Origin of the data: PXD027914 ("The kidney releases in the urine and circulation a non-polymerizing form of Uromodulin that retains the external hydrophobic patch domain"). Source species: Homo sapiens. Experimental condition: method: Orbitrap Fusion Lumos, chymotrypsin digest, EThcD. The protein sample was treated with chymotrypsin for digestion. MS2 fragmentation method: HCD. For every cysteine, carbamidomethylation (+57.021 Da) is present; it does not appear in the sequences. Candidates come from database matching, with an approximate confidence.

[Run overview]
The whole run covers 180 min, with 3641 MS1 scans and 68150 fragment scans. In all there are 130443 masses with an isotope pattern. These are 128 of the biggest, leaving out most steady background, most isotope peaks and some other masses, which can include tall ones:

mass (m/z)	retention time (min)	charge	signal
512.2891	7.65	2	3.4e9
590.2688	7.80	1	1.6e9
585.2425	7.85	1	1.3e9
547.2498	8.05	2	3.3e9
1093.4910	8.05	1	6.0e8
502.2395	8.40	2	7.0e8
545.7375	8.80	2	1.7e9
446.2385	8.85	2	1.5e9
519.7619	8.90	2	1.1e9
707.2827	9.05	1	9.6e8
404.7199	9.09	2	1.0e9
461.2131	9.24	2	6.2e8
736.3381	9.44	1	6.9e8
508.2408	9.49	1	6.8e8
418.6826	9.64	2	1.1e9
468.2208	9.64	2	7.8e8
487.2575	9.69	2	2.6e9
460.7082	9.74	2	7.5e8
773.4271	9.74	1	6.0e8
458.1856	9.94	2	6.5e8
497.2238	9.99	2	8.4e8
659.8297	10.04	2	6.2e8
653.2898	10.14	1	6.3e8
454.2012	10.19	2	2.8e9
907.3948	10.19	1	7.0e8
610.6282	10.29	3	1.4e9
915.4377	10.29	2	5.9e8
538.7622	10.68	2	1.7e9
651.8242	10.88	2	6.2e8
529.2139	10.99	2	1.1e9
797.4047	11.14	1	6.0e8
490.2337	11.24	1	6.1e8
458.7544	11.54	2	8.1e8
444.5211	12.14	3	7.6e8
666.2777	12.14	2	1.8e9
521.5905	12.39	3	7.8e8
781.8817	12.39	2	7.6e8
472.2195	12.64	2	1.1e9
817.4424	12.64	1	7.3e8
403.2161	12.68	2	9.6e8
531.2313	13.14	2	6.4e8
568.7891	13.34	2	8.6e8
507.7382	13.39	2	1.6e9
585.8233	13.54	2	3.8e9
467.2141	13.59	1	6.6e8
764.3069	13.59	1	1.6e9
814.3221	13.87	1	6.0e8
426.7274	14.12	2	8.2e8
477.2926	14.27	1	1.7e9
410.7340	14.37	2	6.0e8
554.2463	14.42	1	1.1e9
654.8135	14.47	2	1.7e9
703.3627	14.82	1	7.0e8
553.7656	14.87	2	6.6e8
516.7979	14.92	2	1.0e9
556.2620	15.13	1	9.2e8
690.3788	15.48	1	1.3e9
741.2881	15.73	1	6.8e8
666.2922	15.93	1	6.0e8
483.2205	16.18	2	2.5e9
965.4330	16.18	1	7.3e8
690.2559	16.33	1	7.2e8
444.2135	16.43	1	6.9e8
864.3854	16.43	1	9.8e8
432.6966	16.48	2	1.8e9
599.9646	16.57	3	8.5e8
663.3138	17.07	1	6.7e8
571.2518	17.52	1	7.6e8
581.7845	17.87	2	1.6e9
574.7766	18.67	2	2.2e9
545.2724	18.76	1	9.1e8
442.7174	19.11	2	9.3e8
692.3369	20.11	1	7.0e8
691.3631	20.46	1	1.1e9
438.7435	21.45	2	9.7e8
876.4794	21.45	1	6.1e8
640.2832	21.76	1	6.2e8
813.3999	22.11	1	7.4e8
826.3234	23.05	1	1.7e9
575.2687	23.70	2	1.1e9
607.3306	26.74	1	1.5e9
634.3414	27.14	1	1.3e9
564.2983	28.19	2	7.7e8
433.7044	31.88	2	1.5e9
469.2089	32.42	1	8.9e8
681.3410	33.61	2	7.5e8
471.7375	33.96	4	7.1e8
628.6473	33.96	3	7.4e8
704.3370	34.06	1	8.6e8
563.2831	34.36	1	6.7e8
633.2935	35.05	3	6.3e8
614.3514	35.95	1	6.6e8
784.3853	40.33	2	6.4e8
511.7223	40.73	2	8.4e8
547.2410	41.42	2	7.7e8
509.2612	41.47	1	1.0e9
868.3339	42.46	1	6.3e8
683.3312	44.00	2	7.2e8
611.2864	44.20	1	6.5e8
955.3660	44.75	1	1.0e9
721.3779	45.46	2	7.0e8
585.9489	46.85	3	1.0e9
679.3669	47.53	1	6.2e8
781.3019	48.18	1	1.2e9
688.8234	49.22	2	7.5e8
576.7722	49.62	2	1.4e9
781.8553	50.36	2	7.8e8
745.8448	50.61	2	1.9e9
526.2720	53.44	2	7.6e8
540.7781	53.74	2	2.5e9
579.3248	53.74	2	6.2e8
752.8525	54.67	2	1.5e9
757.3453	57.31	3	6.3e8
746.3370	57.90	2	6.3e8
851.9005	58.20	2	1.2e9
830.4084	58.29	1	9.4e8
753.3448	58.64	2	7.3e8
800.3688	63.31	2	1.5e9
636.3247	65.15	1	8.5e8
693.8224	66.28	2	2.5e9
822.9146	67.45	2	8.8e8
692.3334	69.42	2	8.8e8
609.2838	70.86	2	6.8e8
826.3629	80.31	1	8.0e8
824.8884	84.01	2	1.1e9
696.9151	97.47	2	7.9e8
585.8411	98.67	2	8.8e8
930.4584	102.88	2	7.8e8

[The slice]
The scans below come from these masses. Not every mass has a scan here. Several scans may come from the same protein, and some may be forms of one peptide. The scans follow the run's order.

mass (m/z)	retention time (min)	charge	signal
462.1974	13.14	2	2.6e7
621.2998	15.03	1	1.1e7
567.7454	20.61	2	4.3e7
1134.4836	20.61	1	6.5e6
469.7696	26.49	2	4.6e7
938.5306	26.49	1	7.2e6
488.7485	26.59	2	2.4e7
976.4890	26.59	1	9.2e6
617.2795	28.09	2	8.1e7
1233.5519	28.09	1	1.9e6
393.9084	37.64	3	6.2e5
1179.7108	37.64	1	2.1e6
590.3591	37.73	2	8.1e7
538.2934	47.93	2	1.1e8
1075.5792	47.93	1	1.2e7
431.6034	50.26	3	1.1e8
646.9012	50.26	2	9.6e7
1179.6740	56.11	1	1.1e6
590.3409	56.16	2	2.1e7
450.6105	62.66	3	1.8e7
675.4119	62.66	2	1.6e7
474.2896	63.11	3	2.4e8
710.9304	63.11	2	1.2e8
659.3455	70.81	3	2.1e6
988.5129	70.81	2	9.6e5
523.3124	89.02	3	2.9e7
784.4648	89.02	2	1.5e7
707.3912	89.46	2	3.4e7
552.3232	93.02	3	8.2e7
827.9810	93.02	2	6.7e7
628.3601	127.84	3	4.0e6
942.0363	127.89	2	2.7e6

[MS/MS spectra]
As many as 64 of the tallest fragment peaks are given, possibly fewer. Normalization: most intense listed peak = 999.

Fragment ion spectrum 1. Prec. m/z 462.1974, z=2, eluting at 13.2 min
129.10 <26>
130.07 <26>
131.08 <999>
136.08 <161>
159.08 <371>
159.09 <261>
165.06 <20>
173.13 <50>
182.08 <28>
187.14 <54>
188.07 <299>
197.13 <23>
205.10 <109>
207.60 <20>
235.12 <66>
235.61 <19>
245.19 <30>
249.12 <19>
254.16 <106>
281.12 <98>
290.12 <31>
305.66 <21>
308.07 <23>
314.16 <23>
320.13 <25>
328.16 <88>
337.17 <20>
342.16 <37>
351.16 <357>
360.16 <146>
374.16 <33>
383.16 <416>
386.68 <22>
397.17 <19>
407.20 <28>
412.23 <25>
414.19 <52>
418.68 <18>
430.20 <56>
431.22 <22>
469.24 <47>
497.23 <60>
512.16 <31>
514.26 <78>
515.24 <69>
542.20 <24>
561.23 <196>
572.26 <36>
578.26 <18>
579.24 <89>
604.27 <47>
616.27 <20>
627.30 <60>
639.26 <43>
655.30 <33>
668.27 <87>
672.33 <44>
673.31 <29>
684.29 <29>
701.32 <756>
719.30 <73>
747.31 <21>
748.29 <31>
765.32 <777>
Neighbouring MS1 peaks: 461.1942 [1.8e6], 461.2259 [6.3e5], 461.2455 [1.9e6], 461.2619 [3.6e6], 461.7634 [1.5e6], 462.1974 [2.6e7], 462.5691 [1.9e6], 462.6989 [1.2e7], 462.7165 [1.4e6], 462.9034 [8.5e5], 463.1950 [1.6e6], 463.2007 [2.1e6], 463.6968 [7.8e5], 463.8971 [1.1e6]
Match: SAPRCM(+15.99)W, probability 99%
Peak identities: 205.10 = y(1)+, 512.16 = y(3)+, 668.27 = y(4)+, 765.32 = y(5)+, 383.16 = y(5)++, 418.68 = y(6)++, 159.08 = b(2)+, 412.23 = b(4)+, 572.26 = b(5)+, 719.30 = b(6)+, 604.27 = y(4)-CH4SO+, 701.32 = y(5)-CH4SO+, 748.29 = y(5)-NH3+, 351.16 = y(5)-CH4SO++, 386.68 = y(6)-CH4SO++, 655.30 = b(6)-CH4SO+, 131.08 = a(2)+, 430.20 = prec-CH4SO++, 254.16 = internal-PR, 308.07 = internal-CM(+15.99), 414.19 = internal-PRC, 561.23 = internal-PRCM(+15.99), 159.09 = W immonium

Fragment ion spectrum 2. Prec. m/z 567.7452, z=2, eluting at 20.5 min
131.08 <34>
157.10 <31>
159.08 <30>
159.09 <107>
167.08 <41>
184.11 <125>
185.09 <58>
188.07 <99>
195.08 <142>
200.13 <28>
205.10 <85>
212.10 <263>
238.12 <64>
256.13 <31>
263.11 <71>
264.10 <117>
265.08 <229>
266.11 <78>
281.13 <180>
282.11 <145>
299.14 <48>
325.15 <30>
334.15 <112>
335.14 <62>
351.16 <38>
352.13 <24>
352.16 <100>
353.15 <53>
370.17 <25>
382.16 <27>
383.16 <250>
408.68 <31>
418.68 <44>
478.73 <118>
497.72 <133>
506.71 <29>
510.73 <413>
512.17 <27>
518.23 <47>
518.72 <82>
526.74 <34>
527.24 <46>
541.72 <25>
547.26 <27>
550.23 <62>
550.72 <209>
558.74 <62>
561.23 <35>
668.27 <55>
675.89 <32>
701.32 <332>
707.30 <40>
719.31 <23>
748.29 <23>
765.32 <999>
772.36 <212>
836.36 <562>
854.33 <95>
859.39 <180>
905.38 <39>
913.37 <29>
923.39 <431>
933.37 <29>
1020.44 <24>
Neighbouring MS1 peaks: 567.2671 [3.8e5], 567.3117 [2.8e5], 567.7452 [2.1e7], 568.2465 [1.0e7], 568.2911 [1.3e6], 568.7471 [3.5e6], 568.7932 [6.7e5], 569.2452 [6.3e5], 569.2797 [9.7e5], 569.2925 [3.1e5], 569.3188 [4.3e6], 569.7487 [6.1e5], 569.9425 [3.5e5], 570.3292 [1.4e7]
Compared with scan 1, this peptide measures about 211.10 Da heavier. Recurring here: scan 1's y(1)+, y(3)+, y(4)+, y(5)+, y(5)++ and y(6)++. Moved by the same mass: that scan's b(2)+ to 370.17 (b(4)+ here).
Match: NPSAPRCM(+15.99)W, probability 99%
Peak identities: 205.10 = y(1)+, 352.13 = y(2)+, 512.17 = y(3)+, 668.27 = y(4)+, 765.32 = y(5)+, 383.16 = y(5)++, 836.36 = y(6)+, 418.68 = y(6)++, 923.39 = y(7)+, 1020.44 = y(8)+, 510.73 = y(8)++, 212.10 = b(2)+, 299.14 = b(3)+, 370.17 = b(4)+, 701.32 = y(5)-CH4SO+, 748.29 = y(5)-NH3+, 351.16 = y(5)-CH4SO++, 772.36 = y(6)-CH4SO+, 859.39 = y(7)-CH4SO+, 905.38 = y(7)-H2O+, 478.73 = y(8)-CH4SO++, 195.08 = b(2)-NH3+, 281.13 = b(3)-H2O+, 282.11 = b(3)-NH3+, 352.16 = b(4)-H2O+, 353.15 = b(4)-NH3+, 913.37 = b(8)-NH3+, 184.11 = a(2)+, 558.74 = prec-H2O++, 131.08 = internal-SA-CO, 157.10 = internal-PS-CO, 159.08 = internal-SA, 167.08 = internal-PS-H2O, 185.09 = internal-PS, 238.12 = internal-PSA-H2O, 256.13 = internal-PSA, 561.23 = internal-PRCM(+15.99), 159.09 = W immonium

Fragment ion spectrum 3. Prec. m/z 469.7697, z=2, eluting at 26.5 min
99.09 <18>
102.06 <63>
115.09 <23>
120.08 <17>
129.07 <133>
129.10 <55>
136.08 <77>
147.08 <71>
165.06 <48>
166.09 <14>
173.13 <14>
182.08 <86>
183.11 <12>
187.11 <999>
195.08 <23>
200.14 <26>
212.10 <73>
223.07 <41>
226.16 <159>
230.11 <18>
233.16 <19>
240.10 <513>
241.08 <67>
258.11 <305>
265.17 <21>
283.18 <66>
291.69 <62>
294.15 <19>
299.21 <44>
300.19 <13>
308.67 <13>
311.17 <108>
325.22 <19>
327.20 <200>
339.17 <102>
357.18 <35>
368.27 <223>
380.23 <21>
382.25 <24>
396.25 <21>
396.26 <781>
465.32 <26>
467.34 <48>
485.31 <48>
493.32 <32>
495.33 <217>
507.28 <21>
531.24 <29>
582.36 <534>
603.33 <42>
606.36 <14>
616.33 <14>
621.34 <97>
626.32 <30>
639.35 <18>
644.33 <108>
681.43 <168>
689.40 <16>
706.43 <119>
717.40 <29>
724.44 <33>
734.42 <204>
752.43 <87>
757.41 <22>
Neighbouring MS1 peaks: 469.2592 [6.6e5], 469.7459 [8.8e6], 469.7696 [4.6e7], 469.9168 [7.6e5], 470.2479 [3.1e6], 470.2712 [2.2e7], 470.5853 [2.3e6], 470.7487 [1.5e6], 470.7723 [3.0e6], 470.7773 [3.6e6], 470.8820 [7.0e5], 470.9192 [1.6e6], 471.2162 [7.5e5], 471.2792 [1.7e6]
Match: EQVPKGLPA, probability 99%
Peak identities: 187.11 = y(2)+, 300.19 = y(3)+, 485.31 = y(5)+, 582.36 = y(6)+, 291.69 = y(6)++, 681.43 = y(7)+, 258.11 = b(2)+, 357.18 = b(3)+, 639.35 = b(6)+, 752.43 = b(7)+, 240.10 = b(2)-H2O+, 241.08 = b(2)-NH3+, 339.17 = b(3)-H2O+, 621.34 = b(6)-H2O+, 311.17 = b(6)-H2O++, 734.42 = b(7)-H2O+, 102.06 = a(1)+, 230.11 = a(2)+, 724.44 = a(7)+, 226.16 = internal-PK, 283.18 = internal-PKG, 299.21 = internal-KGL, 325.22 = internal-VPK, 382.25 = internal-VPKG, 396.26 = internal-PKGL, 493.32 = internal-PKGLP

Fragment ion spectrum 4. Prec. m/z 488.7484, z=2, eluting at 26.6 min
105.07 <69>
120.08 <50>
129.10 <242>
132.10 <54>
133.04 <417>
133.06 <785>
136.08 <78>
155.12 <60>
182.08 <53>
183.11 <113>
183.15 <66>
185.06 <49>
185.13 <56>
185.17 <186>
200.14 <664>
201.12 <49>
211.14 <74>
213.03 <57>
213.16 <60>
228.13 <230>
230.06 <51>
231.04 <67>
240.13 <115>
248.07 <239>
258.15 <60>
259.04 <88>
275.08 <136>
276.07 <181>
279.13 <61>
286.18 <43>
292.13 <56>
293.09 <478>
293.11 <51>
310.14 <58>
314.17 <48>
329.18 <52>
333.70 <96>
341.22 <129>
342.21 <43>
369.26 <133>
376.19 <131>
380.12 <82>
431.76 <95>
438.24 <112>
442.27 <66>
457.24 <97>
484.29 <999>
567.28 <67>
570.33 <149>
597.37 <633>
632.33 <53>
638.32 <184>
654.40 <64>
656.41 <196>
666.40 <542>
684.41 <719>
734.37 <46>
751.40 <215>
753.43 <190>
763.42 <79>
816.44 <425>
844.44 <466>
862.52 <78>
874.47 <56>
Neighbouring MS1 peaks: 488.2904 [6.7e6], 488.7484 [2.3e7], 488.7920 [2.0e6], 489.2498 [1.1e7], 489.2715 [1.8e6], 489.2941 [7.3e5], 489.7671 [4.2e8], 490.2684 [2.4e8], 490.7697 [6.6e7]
Match: RVLDLSCN, probability 99%
Peak identities: 133.06 = y(1)+, 293.09 = y(2)+, 380.12 = y(3)+, 369.26 = b(3)+, 484.29 = b(4)+, 597.37 = b(5)+, 684.41 = b(6)+, 844.44 = b(7)+, 275.08 = y(2)-H2O+, 276.07 = y(2)-NH3+, 666.40 = b(6)-H2O+, 333.70 = b(6)-H2O++, 656.41 = a(6)+, 816.44 = a(7)+, 183.11 = internal-LS-H2O, 185.17 = internal-VL-CO, 201.12 = internal-LS, 213.16 = internal-VL, 230.06 = internal-SC-H2O, 248.07 = internal-SC, 133.04 = C(cam) immonium

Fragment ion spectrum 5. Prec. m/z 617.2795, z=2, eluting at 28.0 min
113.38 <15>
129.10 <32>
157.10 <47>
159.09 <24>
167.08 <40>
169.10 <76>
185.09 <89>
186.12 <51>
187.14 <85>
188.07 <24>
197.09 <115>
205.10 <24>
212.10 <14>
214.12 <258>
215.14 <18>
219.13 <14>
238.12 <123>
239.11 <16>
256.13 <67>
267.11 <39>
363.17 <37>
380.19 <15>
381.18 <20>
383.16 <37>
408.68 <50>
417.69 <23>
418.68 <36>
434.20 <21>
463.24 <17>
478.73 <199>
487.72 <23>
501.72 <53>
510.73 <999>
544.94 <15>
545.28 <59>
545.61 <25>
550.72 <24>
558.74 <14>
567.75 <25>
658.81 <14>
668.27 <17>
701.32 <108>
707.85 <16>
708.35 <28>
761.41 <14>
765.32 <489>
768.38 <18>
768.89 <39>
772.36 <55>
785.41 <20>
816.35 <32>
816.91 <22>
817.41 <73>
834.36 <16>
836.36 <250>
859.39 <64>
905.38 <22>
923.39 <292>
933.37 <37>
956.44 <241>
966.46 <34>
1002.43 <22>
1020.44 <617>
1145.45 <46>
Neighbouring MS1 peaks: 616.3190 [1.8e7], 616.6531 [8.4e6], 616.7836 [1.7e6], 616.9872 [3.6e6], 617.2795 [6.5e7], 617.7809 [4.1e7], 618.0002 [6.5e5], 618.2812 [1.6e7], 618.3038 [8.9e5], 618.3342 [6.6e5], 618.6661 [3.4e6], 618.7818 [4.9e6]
Relative to scan 2, this peptide measures about 99.07 Da heavier. The peaks in common include that scan's y(4)+, y(5)+, y(5)++, y(6)+, y(6)++, y(7)+, y(8)+ and y(8)++.
Match: VNPSAPRCM(+15.99)W, probability 99%
Peak identities: 205.10 = y(1)+, 668.27 = y(4)+, 765.32 = y(5)+, 383.16 = y(5)++, 836.36 = y(6)+, 418.68 = y(6)++, 923.39 = y(7)+, 1020.44 = y(8)+, 510.73 = y(8)++, 567.75 = y(9)++, 214.12 = b(2)+, 701.32 = y(5)-CH4SO+, 772.36 = y(6)-CH4SO+, 859.39 = y(7)-CH4SO+, 905.38 = y(7)-H2O+, 956.44 = y(8)-CH4SO+, 1002.43 = y(8)-H2O+, 478.73 = y(8)-CH4SO++, 501.72 = y(8)-H2O++, 558.74 = y(9)-H2O++, 197.09 = b(2)-NH3+, 380.19 = b(4)-H2O+, 381.18 = b(4)-NH3+, 186.12 = a(2)+, 157.10 = internal-PS-CO, 167.08 = internal-PS-H2O, 169.10 = internal-AP, 185.09 = internal-PS, 212.10 = internal-NP, 238.12 = internal-PSA-H2O, 256.13 = internal-PSA, 159.09 = W immonium

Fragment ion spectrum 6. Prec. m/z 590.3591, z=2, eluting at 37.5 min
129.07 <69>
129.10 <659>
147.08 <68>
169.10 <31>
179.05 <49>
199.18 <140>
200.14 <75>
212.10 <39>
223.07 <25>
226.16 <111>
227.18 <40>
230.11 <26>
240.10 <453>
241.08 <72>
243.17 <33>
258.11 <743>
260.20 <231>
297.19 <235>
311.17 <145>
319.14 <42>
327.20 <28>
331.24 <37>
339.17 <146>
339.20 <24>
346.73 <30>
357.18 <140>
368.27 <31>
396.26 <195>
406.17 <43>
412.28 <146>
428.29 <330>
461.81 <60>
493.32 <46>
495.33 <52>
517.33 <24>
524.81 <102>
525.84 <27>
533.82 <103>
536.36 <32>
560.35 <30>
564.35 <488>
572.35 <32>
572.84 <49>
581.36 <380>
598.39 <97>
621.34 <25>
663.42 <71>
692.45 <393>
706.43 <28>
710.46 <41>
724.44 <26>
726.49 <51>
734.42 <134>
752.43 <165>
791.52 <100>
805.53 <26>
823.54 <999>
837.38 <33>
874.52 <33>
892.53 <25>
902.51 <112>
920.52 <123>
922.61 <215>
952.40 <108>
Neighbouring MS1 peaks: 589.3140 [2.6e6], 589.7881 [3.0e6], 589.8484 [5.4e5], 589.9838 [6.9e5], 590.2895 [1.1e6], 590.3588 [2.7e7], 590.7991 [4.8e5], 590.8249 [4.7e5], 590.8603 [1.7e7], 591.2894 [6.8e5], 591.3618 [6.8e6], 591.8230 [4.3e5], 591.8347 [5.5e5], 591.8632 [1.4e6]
Relative to scan 3, the neutral mass is about 241.18 Da heavier. Shared peaks include that scan's b(2)+, b(3)+ and b(7)+. Shifted by that mass, divided by the ion's charge: scan 3's y(2)+ to 428.29 (y(4)+ here), y(5)+ to 726.49 (y(7)+ here), y(6)+ to 823.54 (y(8)+ here), y(6)++ to 412.28 (y(8)++ here), y(7)+ to 922.61 (y(9)+ here).
Match: EQVPKGLPAKL, probability 99%
Peak identities: 260.20 = y(2)+, 331.24 = y(3)+, 428.29 = y(4)+, 598.39 = y(6)+, 726.49 = y(7)+, 823.54 = y(8)+, 412.28 = y(8)++, 922.61 = y(9)+, 461.81 = y(9)++, 525.84 = y(10)++, 258.11 = b(2)+, 357.18 = b(3)+, 752.43 = b(7)+, 920.52 = b(9)+, 524.81 = b(10)++, 243.17 = y(2)-NH3+, 517.33 = y(10)-NH3++, 240.10 = b(2)-H2O+, 241.08 = b(2)-NH3+, 339.17 = b(3)-H2O+, 621.34 = b(6)-H2O+, 311.17 = b(6)-H2O++, 734.42 = b(7)-H2O+, 902.51 = b(9)-H2O+, 230.11 = a(2)+, 724.44 = a(7)+, 892.53 = a(9)+, 581.36 = prec-H2O++, 169.10 = internal-PA, 200.14 = internal-AK, 226.16 = internal-PK, 297.19 = internal-PAK, 339.20 = internal-GLPA, 396.26 = internal-PKGL, 493.32 = internal-PKGLP, 564.35 = internal-PKGLPA

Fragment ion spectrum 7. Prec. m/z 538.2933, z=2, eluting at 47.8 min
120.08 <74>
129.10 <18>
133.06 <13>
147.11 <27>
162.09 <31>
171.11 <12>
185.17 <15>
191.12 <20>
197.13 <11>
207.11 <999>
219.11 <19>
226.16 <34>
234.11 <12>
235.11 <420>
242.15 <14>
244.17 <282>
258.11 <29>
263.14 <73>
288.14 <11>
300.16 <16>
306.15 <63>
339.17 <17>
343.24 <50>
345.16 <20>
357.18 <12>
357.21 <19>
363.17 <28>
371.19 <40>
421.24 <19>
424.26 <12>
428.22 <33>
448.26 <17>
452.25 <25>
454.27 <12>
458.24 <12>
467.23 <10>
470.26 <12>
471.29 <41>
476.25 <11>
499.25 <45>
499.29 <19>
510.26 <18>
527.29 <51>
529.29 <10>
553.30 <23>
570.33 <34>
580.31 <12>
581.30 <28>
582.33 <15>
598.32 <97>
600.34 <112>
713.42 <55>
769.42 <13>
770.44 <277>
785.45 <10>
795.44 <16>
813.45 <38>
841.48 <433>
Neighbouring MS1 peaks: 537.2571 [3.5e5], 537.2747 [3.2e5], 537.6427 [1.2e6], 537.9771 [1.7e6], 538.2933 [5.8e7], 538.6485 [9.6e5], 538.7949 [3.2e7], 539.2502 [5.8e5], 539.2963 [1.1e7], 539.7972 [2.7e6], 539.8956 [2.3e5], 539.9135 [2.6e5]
Match: SFAGLEQVPK, probability 99%
Peak identities: 147.11 = y(1)+, 244.17 = y(2)+, 343.24 = y(3)+, 471.29 = y(4)+, 600.34 = y(5)+, 713.42 = y(6)+, 357.21 = y(6)++, 770.44 = y(7)+, 841.48 = y(8)+, 421.24 = y(8)++, 235.11 = b(2)+, 306.15 = b(3)+, 363.17 = b(4)+, 476.25 = b(5)+, 129.10 = y(1)-H2O+, 226.16 = y(2)-H2O+, 454.27 = y(4)-NH3+, 582.33 = y(5)-H2O+, 288.14 = b(3)-H2O+, 345.16 = b(4)-H2O+, 458.24 = b(5)-H2O+, 207.11 = a(2)+, 448.26 = a(5)+, 529.29 = prec-H2O++, 171.11 = internal-GL, 191.12 = internal-FA-CO, 197.13 = internal-VP, 219.11 = internal-FA, 242.15 = internal-AGL, 258.11 = internal-EQ, 300.16 = internal-GLE, 339.17 = internal-EQV-H2O, 357.18 = internal-EQV, 371.19 = internal-LEQ, 428.22 = internal-GLEQ, 470.26 = internal-LEQV, 120.08 = F immonium

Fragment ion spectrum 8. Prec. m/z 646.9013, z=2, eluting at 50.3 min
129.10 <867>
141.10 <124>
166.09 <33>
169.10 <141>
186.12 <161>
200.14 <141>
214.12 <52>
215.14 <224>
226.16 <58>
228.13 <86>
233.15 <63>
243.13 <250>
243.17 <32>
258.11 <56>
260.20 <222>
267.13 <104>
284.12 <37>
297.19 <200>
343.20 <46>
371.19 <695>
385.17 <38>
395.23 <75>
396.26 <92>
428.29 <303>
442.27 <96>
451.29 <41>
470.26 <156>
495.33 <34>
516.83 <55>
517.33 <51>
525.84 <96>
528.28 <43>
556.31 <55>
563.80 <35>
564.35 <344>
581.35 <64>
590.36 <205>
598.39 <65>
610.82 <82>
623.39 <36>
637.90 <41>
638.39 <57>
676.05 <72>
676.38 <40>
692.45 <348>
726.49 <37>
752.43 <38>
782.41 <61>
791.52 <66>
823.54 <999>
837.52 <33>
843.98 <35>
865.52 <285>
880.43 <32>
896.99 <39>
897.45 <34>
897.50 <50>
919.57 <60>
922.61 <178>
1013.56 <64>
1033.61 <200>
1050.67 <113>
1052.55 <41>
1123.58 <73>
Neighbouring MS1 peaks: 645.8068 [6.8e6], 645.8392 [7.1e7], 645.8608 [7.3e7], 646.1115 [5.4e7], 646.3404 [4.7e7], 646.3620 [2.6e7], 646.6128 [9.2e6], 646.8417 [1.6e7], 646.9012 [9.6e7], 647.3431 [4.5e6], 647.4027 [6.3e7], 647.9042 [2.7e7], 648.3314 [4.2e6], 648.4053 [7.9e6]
Relative to scan 6, the neutral mass is about 113.08 Da heavier. Recurring here: that scan's y(2)+, y(4)+, y(6)+, y(7)+, y(8)+, y(9)+ and y(10)++. Shifted by that mass, divided by the ion's charge: that scan's b(2)+ to 371.19 (b(3)+ here), b(3)+ to 470.26 (b(4)+ here), b(7)+ to 865.52 (b(8)+ here), b(9)+ to 1033.61 (b(10)+ here), b(10)++ to 581.35 (b(11)++ here).
Match: LEQVPKGLPAKL, probability 99%
Peak identities: 260.20 = y(2)+, 428.29 = y(4)+, 598.39 = y(6)+, 726.49 = y(7)+, 823.54 = y(8)+, 922.61 = y(9)+, 1050.67 = y(10)+, 525.84 = y(10)++, 590.36 = y(11)++, 243.13 = b(2)+, 371.19 = b(3)+, 470.26 = b(4)+, 752.43 = b(7)+, 865.52 = b(8)+, 1033.61 = b(10)+, 581.35 = b(11)++, 243.17 = y(2)-NH3+, 517.33 = y(10)-NH3++, 215.14 = a(2)+, 343.20 = a(3)+, 442.27 = a(4)+, 837.52 = a(8)+, 637.90 = prec-H2O++, 638.39 = prec-NH3++, 141.10 = internal-PA-CO, 169.10 = internal-PA, 186.12 = internal-KG, 200.14 = internal-AK, 226.16 = internal-PK, 228.13 = internal-QV, 258.11 = internal-EQ, 297.19 = internal-PAK, 396.26 = internal-PKGL, 564.35 = internal-PKGLPA

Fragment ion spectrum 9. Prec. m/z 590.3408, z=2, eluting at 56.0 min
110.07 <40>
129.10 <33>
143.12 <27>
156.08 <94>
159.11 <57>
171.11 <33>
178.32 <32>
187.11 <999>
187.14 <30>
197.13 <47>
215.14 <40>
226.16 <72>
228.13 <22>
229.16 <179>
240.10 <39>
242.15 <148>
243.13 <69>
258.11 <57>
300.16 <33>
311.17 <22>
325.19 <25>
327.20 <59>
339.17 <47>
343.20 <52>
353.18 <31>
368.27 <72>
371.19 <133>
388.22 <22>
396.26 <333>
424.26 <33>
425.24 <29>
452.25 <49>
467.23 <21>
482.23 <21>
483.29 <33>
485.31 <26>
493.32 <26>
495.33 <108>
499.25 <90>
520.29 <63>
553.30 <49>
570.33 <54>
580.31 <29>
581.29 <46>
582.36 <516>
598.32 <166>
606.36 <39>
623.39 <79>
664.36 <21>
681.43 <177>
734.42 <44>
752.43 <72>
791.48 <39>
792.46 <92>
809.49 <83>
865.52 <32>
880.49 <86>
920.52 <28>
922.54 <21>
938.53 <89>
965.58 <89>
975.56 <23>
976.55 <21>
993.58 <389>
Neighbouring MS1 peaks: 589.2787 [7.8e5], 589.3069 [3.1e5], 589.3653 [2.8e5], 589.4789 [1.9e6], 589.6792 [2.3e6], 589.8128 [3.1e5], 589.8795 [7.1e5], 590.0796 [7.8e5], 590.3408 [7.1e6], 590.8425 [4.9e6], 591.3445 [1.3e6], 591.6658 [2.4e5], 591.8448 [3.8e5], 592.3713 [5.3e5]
Against scan 3, this peptide measures about 241.14 Da heavier. The peaks in common include scan 3's y(2)+, y(5)+, y(6)+ and y(7)+. Moved by the same mass: scan 3's b(2)+ to 499.25 (b(5)+ here), b(3)+ to 598.32 (b(6)+ here), b(6)+ to 880.49 (b(9)+ here), b(7)+ to 993.58 (b(10)+ here).
Match: AGLEQVPKGLPA, probability 99%
Peak identities: 187.11 = y(2)+, 485.31 = y(5)+, 582.36 = y(6)+, 681.43 = y(7)+, 809.49 = y(8)+, 938.53 = y(9)+, 242.15 = b(3)+, 371.19 = b(4)+, 499.25 = b(5)+, 598.32 = b(6)+, 880.49 = b(9)+, 993.58 = b(10)+, 792.46 = y(8)-NH3+, 920.52 = y(9)-H2O+, 353.18 = b(4)-H2O+, 482.23 = b(5)-NH3+, 580.31 = b(6)-H2O+, 581.29 = b(6)-NH3+, 975.56 = b(10)-H2O+, 976.55 = b(10)-NH3+, 343.20 = a(4)+, 570.33 = a(6)+, 965.58 = a(10)+, 143.12 = internal-GL-CO, 171.11 = internal-GL, 197.13 = internal-VP, 215.14 = internal-LE-CO, 226.16 = internal-PK, 228.13 = internal-QV, 240.10 = internal-EQ-H2O, 243.13 = internal-LE, 258.11 = internal-EQ, 300.16 = internal-GLE, 325.19 = internal-QVP, 396.26 = internal-PKGL, 493.32 = internal-PKGLP

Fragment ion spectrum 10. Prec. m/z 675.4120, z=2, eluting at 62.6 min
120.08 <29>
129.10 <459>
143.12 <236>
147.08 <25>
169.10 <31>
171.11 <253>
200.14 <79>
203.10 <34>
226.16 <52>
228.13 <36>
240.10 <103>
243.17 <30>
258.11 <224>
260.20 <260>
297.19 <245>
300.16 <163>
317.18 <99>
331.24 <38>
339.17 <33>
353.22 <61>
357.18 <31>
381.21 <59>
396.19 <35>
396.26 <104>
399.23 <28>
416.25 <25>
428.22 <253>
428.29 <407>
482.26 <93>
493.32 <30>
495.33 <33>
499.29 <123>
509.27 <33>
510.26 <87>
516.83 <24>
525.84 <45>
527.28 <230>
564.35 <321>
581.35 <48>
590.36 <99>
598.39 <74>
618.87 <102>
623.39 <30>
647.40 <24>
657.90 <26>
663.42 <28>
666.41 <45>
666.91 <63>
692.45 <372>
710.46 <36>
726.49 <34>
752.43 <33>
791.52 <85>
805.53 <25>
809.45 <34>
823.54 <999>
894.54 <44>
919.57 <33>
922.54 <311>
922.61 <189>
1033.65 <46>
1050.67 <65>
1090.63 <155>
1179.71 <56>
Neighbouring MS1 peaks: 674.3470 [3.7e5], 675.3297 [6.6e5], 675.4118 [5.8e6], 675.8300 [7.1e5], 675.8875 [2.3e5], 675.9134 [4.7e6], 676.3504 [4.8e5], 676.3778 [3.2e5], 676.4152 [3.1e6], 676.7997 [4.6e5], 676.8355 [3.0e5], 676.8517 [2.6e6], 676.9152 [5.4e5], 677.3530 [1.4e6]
Against scan 8, this peptide measures about 57.02 Da heavier. Recurring here: that scan's y(4)+, y(6)+, y(7)+, y(8)+, y(9)+, y(10)+, y(10)++ and y(11)++. Moved by the same mass: that scan's b(2)+ to 300.16 (b(3)+ here), b(3)+ to 428.22 (b(4)+ here), b(4)+ to 527.28 (b(5)+ here), b(7)+ to 809.45 (b(8)+ here), b(8)+ to 922.54 (b(9)+ here).
Match: GLEQVPKGLPAKL, probability 99%
Peak identities: 260.20 = y(2)+, 331.24 = y(3)+, 428.29 = y(4)+, 598.39 = y(6)+, 726.49 = y(7)+, 823.54 = y(8)+, 922.61 = y(9)+, 1050.67 = y(10)+, 525.84 = y(10)++, 1179.71 = y(11)+, 590.36 = y(11)++, 171.11 = b(2)+, 300.16 = b(3)+, 428.22 = b(4)+, 527.28 = b(5)+, 752.43 = b(7)+, 809.45 = b(8)+, 922.54 = b(9)+, 1090.63 = b(11)+, 243.17 = y(2)-NH3+, 1033.65 = y(10)-NH3+, 509.27 = b(5)-H2O+, 510.26 = b(5)-NH3+, 143.12 = a(2)+, 499.29 = a(5)+, 894.54 = a(9)+, 666.41 = prec-H2O++, 666.91 = prec-NH3++, 169.10 = internal-PA, 200.14 = internal-AK, 226.16 = internal-PK, 228.13 = internal-QV, 240.10 = internal-EQ-H2O, 258.11 = internal-EQ, 297.19 = internal-PAK, 339.17 = internal-EQV-H2O, 357.18 = internal-EQV, 396.26 = internal-PKGL, 493.32 = internal-PKGLP, 564.35 = internal-PKGLPA

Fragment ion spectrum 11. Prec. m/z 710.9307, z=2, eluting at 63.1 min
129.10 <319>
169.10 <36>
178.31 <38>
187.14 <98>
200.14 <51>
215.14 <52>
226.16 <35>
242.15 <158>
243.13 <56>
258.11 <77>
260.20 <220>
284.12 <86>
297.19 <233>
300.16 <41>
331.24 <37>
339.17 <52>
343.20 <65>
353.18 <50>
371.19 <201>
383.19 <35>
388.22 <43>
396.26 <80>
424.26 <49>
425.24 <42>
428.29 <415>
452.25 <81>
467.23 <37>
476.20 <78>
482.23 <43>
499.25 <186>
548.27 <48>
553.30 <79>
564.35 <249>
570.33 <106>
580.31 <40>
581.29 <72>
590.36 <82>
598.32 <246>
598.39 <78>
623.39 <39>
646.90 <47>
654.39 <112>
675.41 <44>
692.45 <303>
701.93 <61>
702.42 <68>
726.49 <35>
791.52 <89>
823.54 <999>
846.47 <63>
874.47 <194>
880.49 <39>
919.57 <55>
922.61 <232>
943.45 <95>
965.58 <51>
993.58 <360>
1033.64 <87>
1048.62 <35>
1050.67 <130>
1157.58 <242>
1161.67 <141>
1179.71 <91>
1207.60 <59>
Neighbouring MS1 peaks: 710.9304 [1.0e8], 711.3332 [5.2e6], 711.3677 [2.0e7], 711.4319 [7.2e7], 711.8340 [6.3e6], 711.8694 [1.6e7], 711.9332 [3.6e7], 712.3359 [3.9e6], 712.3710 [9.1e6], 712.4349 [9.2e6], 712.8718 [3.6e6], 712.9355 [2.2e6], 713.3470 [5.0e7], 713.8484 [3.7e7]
Relative to scan 10, the neutral mass is about 71.04 Da heavier. Recurring here: that scan's y(4)+, y(6)+, y(7)+, y(8)+, y(9)+, y(10)+, y(11)+ and y(11)++. Moved by the same mass: that scan's b(2)+ to 242.15 (b(3)+ here), b(3)+ to 371.19 (b(4)+ here), b(4)+ to 499.25 (b(5)+ here), b(5)+ to 598.32 (b(6)+ here), b(8)+ to 880.49 (b(9)+ here).
Match: AGLEQVPKGLPAKL, probability 99%
Peak identities: 260.20 = y(2)+, 331.24 = y(3)+, 428.29 = y(4)+, 598.39 = y(6)+, 726.49 = y(7)+, 823.54 = y(8)+, 922.61 = y(9)+, 1050.67 = y(10)+, 1179.71 = y(11)+, 590.36 = y(11)++, 646.90 = y(12)++, 675.41 = y(13)++, 242.15 = b(3)+, 371.19 = b(4)+, 499.25 = b(5)+, 598.32 = b(6)+, 880.49 = b(9)+, 993.58 = b(10)+, 1161.67 = b(12)+, 1033.64 = y(10)-NH3+, 353.18 = b(4)-H2O+, 482.23 = b(5)-NH3+, 580.31 = b(6)-H2O+, 581.29 = b(6)-NH3+, 343.20 = a(4)+, 570.33 = a(6)+, 965.58 = a(10)+, 701.93 = prec-H2O++, 702.42 = prec-NH3++, 169.10 = internal-PA, 200.14 = internal-AK, 215.14 = internal-LE-CO, 226.16 = internal-PK, 243.13 = internal-LE, 258.11 = internal-EQ, 297.19 = internal-PAK, 300.16 = internal-GLE, 396.26 = internal-PKGL, 564.35 = internal-PKGLPA

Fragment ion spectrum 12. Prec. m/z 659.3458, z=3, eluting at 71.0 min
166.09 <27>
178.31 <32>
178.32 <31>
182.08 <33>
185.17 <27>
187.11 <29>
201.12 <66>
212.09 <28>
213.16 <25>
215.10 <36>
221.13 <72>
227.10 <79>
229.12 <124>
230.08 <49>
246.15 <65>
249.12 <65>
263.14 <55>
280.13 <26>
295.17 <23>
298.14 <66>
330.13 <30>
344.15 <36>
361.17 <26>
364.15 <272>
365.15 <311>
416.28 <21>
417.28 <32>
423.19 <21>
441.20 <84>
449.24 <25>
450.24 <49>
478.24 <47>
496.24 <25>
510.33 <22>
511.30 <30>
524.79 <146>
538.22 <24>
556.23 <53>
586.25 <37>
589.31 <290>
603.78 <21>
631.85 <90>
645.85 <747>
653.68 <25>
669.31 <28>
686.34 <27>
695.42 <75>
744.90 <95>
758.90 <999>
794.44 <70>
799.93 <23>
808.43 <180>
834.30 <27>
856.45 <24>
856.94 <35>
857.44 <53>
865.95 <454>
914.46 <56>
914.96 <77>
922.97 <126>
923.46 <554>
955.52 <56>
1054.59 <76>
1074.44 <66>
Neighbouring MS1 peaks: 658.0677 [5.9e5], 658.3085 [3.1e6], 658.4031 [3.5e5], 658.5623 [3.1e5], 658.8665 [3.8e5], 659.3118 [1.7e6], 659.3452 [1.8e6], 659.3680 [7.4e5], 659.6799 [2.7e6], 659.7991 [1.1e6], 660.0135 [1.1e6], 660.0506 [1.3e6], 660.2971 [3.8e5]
Match: RLNRAPQPDELPEVDNL, probability 90%
Peak identities: 246.15 = y(2)+, 361.17 = y(3)+, 686.34 = y(6)+, 524.79 = b(9)++, 589.31 = b(10)++, 645.85 = b(11)++, 758.90 = b(13)++, 808.43 = b(14)++, 865.95 = b(15)++, 922.97 = b(16)++, 229.12 = y(2)-NH3+, 344.15 = y(3)-NH3+, 669.31 = y(6)-NH3+, 856.94 = b(15)-H2O++, 914.46 = b(16)-NH3++, 653.68 = prec-NH3+++, 187.11 = internal-VD-CO, 215.10 = internal-VD, 227.10 = internal-PE, 230.08 = internal-DN, 441.20 = internal-PEVD, 857.44 = b(15)-H2O++ isotope, 914.96 = b(16)-NH3++ isotope

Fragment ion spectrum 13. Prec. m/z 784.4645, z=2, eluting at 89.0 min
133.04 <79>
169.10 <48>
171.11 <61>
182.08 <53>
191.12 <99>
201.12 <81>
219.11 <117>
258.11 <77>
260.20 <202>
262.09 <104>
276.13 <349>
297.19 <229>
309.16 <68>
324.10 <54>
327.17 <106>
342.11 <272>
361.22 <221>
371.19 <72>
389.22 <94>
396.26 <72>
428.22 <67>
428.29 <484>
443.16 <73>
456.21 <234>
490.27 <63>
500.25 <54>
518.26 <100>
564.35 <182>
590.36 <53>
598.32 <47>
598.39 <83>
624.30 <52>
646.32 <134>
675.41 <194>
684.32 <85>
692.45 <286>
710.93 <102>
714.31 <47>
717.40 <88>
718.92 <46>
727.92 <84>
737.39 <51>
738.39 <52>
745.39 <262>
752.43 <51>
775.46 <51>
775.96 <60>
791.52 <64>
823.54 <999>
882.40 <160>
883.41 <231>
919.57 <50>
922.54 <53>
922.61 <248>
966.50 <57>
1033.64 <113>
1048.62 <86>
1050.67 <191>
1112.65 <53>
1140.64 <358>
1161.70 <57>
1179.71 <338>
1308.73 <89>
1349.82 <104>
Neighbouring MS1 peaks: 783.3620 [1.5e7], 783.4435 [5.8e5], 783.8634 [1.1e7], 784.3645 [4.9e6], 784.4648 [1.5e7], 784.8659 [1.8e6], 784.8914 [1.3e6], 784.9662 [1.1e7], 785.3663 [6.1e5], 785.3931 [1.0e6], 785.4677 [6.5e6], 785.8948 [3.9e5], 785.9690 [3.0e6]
Relative to scan 11, this peptide measures about 147.07 Da heavier. Shared peaks include scan 11's y(4)+, y(6)+, y(8)+, y(9)+, y(10)+, y(11)+, y(11)++ and y(13)++. Shifted by that mass: scan 11's b(3)+ to 389.22 (b(4)+ here), b(4)+ to 518.26 (b(5)+ here), b(5)+ to 646.32 (b(6)+ here), b(6)+ to 745.39 (b(7)+ here), b(10)+ to 1140.64 (b(11)+ here).
Match: FAGLEQVPKGLPAKL, probability 99%
Peak identities: 260.20 = y(2)+, 428.29 = y(4)+, 598.39 = y(6)+, 823.54 = y(8)+, 922.61 = y(9)+, 1050.67 = y(10)+, 1179.71 = y(11)+, 590.36 = y(11)++, 1349.82 = y(13)+, 675.41 = y(13)++, 710.93 = y(14)++, 219.11 = b(2)+, 276.13 = b(3)+, 389.22 = b(4)+, 518.26 = b(5)+, 646.32 = b(6)+, 745.39 = b(7)+, 1140.64 = b(11)+, 1308.73 = b(13)+, 718.92 = b(14)++, 1033.64 = y(10)-NH3+, 1161.70 = y(11)-H2O+, 500.25 = b(5)-H2O+, 191.12 = a(2)+, 361.22 = a(4)+, 490.27 = a(5)+, 717.40 = a(7)+, 1112.65 = a(11)+, 775.46 = prec-H2O++, 775.96 = prec-NH3++, 169.10 = internal-PA, 171.11 = internal-GL, 258.11 = internal-EQ, 297.19 = internal-PAK, 371.19 = internal-LEQ, 396.26 = internal-PKGL, 428.22 = internal-GLEQ, 564.35 = internal-PKGLPA

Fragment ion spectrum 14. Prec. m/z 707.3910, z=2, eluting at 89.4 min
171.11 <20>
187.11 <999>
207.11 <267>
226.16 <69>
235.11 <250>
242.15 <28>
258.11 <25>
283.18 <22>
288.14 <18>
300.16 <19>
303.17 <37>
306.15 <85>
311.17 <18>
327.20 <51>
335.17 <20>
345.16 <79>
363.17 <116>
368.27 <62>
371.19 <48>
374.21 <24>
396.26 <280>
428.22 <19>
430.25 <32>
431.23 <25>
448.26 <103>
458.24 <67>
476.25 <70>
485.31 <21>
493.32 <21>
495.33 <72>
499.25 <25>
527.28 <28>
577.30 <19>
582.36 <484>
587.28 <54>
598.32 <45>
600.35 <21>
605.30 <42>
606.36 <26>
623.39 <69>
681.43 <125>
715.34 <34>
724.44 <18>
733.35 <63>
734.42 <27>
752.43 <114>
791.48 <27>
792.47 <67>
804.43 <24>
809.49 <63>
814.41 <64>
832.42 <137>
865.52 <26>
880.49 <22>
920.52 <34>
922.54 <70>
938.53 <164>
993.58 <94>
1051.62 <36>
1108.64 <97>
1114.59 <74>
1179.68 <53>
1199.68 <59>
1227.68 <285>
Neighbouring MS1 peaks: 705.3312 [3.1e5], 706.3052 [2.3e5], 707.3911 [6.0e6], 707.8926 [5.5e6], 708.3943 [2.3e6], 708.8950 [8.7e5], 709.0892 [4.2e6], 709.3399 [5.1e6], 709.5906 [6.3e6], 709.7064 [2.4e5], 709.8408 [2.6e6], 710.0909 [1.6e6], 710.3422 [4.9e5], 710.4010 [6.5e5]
Relative to scan 9, this peptide measures about 234.10 Da heavier. Shared peaks include that scan's y(2)+, y(5)+, y(6)+, y(7)+, y(8)+ and y(9)+. Shifted by that mass: scan 9's b(3)+ to 476.25 (b(5)+ here), b(4)+ to 605.30 (b(6)+ here), b(5)+ to 733.35 (b(7)+ here), b(6)+ to 832.42 (b(8)+ here), b(9)+ to 1114.59 (b(11)+ here).
Match: SFAGLEQVPKGLPA, probability 99%
Peak identities: 187.11 = y(2)+, 485.31 = y(5)+, 582.36 = y(6)+, 681.43 = y(7)+, 809.49 = y(8)+, 938.53 = y(9)+, 1051.62 = y(10)+, 1108.64 = y(11)+, 1179.68 = y(12)+, 235.11 = b(2)+, 306.15 = b(3)+, 363.17 = b(4)+, 476.25 = b(5)+, 605.30 = b(6)+, 733.35 = b(7)+, 832.42 = b(8)+, 1114.59 = b(11)+, 1227.68 = b(12)+, 792.47 = y(8)-NH3+, 920.52 = y(9)-H2O+, 288.14 = b(3)-H2O+, 345.16 = b(4)-H2O+, 458.24 = b(5)-H2O+, 587.28 = b(6)-H2O+, 715.34 = b(7)-H2O+, 814.41 = b(8)-H2O+, 207.11 = a(2)+, 335.17 = a(4)+, 448.26 = a(5)+, 577.30 = a(6)+, 804.43 = a(8)+, 1199.68 = a(12)+, 171.11 = internal-GL, 226.16 = internal-PK, 242.15 = internal-AGL, 258.11 = internal-EQ, 283.18 = internal-PKG, 300.16 = internal-GLE, 371.19 = internal-LEQ, 396.26 = internal-PKGL, 428.22 = internal-GLEQ, 493.32 = internal-PKGLP

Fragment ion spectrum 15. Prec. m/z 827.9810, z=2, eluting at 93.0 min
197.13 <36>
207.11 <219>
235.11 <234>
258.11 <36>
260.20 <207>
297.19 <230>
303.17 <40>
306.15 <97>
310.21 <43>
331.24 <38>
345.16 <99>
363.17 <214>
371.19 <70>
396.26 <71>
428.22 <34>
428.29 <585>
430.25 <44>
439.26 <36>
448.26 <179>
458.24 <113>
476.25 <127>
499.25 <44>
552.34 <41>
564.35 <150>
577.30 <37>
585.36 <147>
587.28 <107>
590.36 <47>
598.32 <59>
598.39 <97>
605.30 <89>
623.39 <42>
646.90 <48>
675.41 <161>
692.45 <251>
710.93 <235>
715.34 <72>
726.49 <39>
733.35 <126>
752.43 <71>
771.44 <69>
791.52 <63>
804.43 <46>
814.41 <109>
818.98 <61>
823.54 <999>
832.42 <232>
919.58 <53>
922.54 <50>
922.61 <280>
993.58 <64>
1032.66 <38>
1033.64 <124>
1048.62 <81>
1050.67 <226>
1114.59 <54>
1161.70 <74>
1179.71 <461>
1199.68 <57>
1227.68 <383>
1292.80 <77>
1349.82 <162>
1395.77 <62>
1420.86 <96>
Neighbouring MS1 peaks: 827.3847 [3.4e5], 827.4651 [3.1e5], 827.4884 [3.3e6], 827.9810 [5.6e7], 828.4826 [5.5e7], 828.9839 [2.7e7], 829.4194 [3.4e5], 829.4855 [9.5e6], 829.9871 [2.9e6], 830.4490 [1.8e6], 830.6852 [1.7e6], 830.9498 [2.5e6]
Against scan 13, the neutral mass is about 87.03 Da heavier. Recurring here: that scan's y(8)+, y(9)+, y(10)+, y(11)+, y(11)++, y(13)+, y(13)++ and y(14)++. Moved by the same mass: scan 13's b(2)+ to 306.15 (b(3)+ here), b(3)+ to 363.17 (b(4)+ here), b(4)+ to 476.25 (b(5)+ here), b(5)+ to 605.30 (b(6)+ here), b(6)+ to 733.35 (b(7)+ here).
Match: SFAGLEQVPKGLPAKL, probability 99%
Peak identities: 260.20 = y(2)+, 331.24 = y(3)+, 428.29 = y(4)+, 598.39 = y(6)+, 726.49 = y(7)+, 823.54 = y(8)+, 922.61 = y(9)+, 1050.67 = y(10)+, 1179.71 = y(11)+, 590.36 = y(11)++, 1292.80 = y(12)+, 646.90 = y(12)++, 1349.82 = y(13)+, 675.41 = y(13)++, 1420.86 = y(14)+, 710.93 = y(14)++, 235.11 = b(2)+, 306.15 = b(3)+, 363.17 = b(4)+, 476.25 = b(5)+, 605.30 = b(6)+, 733.35 = b(7)+, 832.42 = b(8)+, 1114.59 = b(11)+, 1227.68 = b(12)+, 1395.77 = b(14)+, 1033.64 = y(10)-NH3+, 1161.70 = y(11)-H2O+, 345.16 = b(4)-H2O+, 458.24 = b(5)-H2O+, 587.28 = b(6)-H2O+, 715.34 = b(7)-H2O+, 814.41 = b(8)-H2O+, 207.11 = a(2)+, 448.26 = a(5)+, 577.30 = a(6)+, 804.43 = a(8)+, 1199.68 = a(12)+, 818.98 = prec-H2O++, 197.13 = internal-VP, 258.11 = internal-EQ, 297.19 = internal-PAK, 371.19 = internal-LEQ, 396.26 = internal-PKGL, 428.22 = internal-GLEQ, 564.35 = internal-PKGLPA

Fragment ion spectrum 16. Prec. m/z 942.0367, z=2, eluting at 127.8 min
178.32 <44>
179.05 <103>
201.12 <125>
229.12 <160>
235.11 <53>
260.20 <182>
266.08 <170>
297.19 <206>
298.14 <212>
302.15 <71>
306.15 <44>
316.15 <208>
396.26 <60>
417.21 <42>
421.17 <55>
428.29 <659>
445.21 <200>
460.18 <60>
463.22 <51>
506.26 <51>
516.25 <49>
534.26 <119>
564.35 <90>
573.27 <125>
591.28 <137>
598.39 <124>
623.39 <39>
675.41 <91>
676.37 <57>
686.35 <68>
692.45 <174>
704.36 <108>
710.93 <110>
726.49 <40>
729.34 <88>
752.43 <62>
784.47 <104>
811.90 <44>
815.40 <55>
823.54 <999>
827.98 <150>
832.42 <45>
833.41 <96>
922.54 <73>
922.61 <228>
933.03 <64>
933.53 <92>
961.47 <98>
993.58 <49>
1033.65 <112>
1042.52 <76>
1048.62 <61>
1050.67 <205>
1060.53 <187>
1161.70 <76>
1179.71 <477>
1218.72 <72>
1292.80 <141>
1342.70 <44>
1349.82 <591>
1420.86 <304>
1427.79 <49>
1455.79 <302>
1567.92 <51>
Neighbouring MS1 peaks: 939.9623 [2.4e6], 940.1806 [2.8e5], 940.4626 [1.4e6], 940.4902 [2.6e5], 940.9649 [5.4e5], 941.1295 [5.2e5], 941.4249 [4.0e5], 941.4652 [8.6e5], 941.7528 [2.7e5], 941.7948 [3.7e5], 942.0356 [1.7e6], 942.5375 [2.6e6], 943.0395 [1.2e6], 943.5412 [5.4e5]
Against scan 15, the neutral mass is about 228.11 Da heavier. Shared peaks include that scan's y(9)+, y(10)+, y(11)+, y(12)+, y(13)+, y(13)++, y(14)+ and y(14)++. Shifted by that mass: that scan's b(2)+ to 463.22 (b(4)+ here), b(3)+ to 534.26 (b(5)+ here), b(4)+ to 591.28 (b(6)+ here), b(5)+ to 704.36 (b(7)+ here), b(6)+ to 833.41 (b(8)+ here).
Match: N(+0.98)LSFAGLEQVPKGLPAKL, probability 99%
Peak identities: 260.20 = y(2)+, 428.29 = y(4)+, 598.39 = y(6)+, 726.49 = y(7)+, 823.54 = y(8)+, 922.61 = y(9)+, 1050.67 = y(10)+, 1179.71 = y(11)+, 1292.80 = y(12)+, 1349.82 = y(13)+, 675.41 = y(13)++, 1420.86 = y(14)+, 710.93 = y(14)++, 1567.92 = y(15)+, 784.47 = y(15)++, 827.98 = y(16)++, 229.12 = b(2)+, 316.15 = b(3)+, 463.22 = b(4)+, 534.26 = b(5)+, 591.28 = b(6)+, 704.36 = b(7)+, 833.41 = b(8)+, 961.47 = b(9)+, 1060.53 = b(10)+, 1342.70 = b(13)+, 1455.79 = b(14)+, 1033.65 = y(10)-NH3+, 1161.70 = y(11)-H2O+, 298.14 = b(3)-H2O+, 445.21 = b(4)-H2O+, 516.25 = b(5)-H2O+, 573.27 = b(6)-H2O+, 686.35 = b(7)-H2O+, 815.40 = b(8)-H2O+, 1042.52 = b(10)-H2O+, 201.12 = a(2)+, 506.26 = a(5)+, 676.37 = a(7)+, 1427.79 = a(14)+, 933.03 = prec-H2O++, 933.53 = prec-NH3++, 235.11 = internal-SF, 297.19 = internal-PAK, 306.15 = internal-SFA, 396.26 = internal-PKGL, 564.35 = internal-PKGLPA

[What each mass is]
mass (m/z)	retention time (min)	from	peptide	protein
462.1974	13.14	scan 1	SAPRCM(+15.99)W	CD14
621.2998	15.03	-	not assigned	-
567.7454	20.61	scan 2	NPSAPRCM(+15.99)W	CD14
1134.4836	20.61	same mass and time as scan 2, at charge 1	NPSAPRCM(+15.99)W	CD14
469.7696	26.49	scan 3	EQVPKGLPA	CD14
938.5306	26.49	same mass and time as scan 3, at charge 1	EQVPKGLPA	CD14
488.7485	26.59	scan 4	RVLDLSCN	CD14 (or a close relative)
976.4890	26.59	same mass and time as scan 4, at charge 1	RVLDLSCN	CD14 (or a close relative)
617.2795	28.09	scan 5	VNPSAPRCM(+15.99)W	CD14
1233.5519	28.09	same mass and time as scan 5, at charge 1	VNPSAPRCM(+15.99)W	CD14
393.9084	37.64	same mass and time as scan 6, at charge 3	EQVPKGLPAKL	CD14
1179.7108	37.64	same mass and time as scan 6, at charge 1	EQVPKGLPAKL	CD14
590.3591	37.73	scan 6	EQVPKGLPAKL	CD14
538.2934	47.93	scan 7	SFAGLEQVPK	CD14
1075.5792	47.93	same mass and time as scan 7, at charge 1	SFAGLEQVPK	CD14
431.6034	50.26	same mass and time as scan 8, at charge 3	LEQVPKGLPAKL	CD14
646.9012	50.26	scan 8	LEQVPKGLPAKL	CD14
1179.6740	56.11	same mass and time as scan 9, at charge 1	AGLEQVPKGLPA	CD14
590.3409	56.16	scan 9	AGLEQVPKGLPA	CD14
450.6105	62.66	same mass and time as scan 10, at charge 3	GLEQVPKGLPAKL	CD14
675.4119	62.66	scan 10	GLEQVPKGLPAKL	CD14
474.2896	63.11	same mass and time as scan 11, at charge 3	AGLEQVPKGLPAKL	CD14
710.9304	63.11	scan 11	AGLEQVPKGLPAKL	CD14
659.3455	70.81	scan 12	RLNRAPQPDELPEVDNL	CD14
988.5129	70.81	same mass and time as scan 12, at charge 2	RLNRAPQPDELPEVDNL	CD14
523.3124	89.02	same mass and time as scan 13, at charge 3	FAGLEQVPKGLPAKL	CD14
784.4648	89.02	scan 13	FAGLEQVPKGLPAKL	CD14
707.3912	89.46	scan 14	SFAGLEQVPKGLPA	CD14
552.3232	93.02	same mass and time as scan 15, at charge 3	SFAGLEQVPKGLPAKL	CD14
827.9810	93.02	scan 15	SFAGLEQVPKGLPAKL	CD14
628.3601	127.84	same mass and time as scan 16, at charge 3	N(+0.98)LSFAGLEQVPKGLPAKL	CD14
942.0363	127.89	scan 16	N(+0.98)LSFAGLEQVPKGLPAKL	CD14

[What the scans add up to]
- Scans 1, 2, 3, 4, 5, 6, 7, 8, 9, 10, 11, 12, 13, 14, 15 and 16: 16 peptides of Monocyte differentiation antigen CD14 (CD14, P08571). These scans cover residues 265-274 and 282-324 of its 375 residues. 1 of the peptides could also come from a close relative.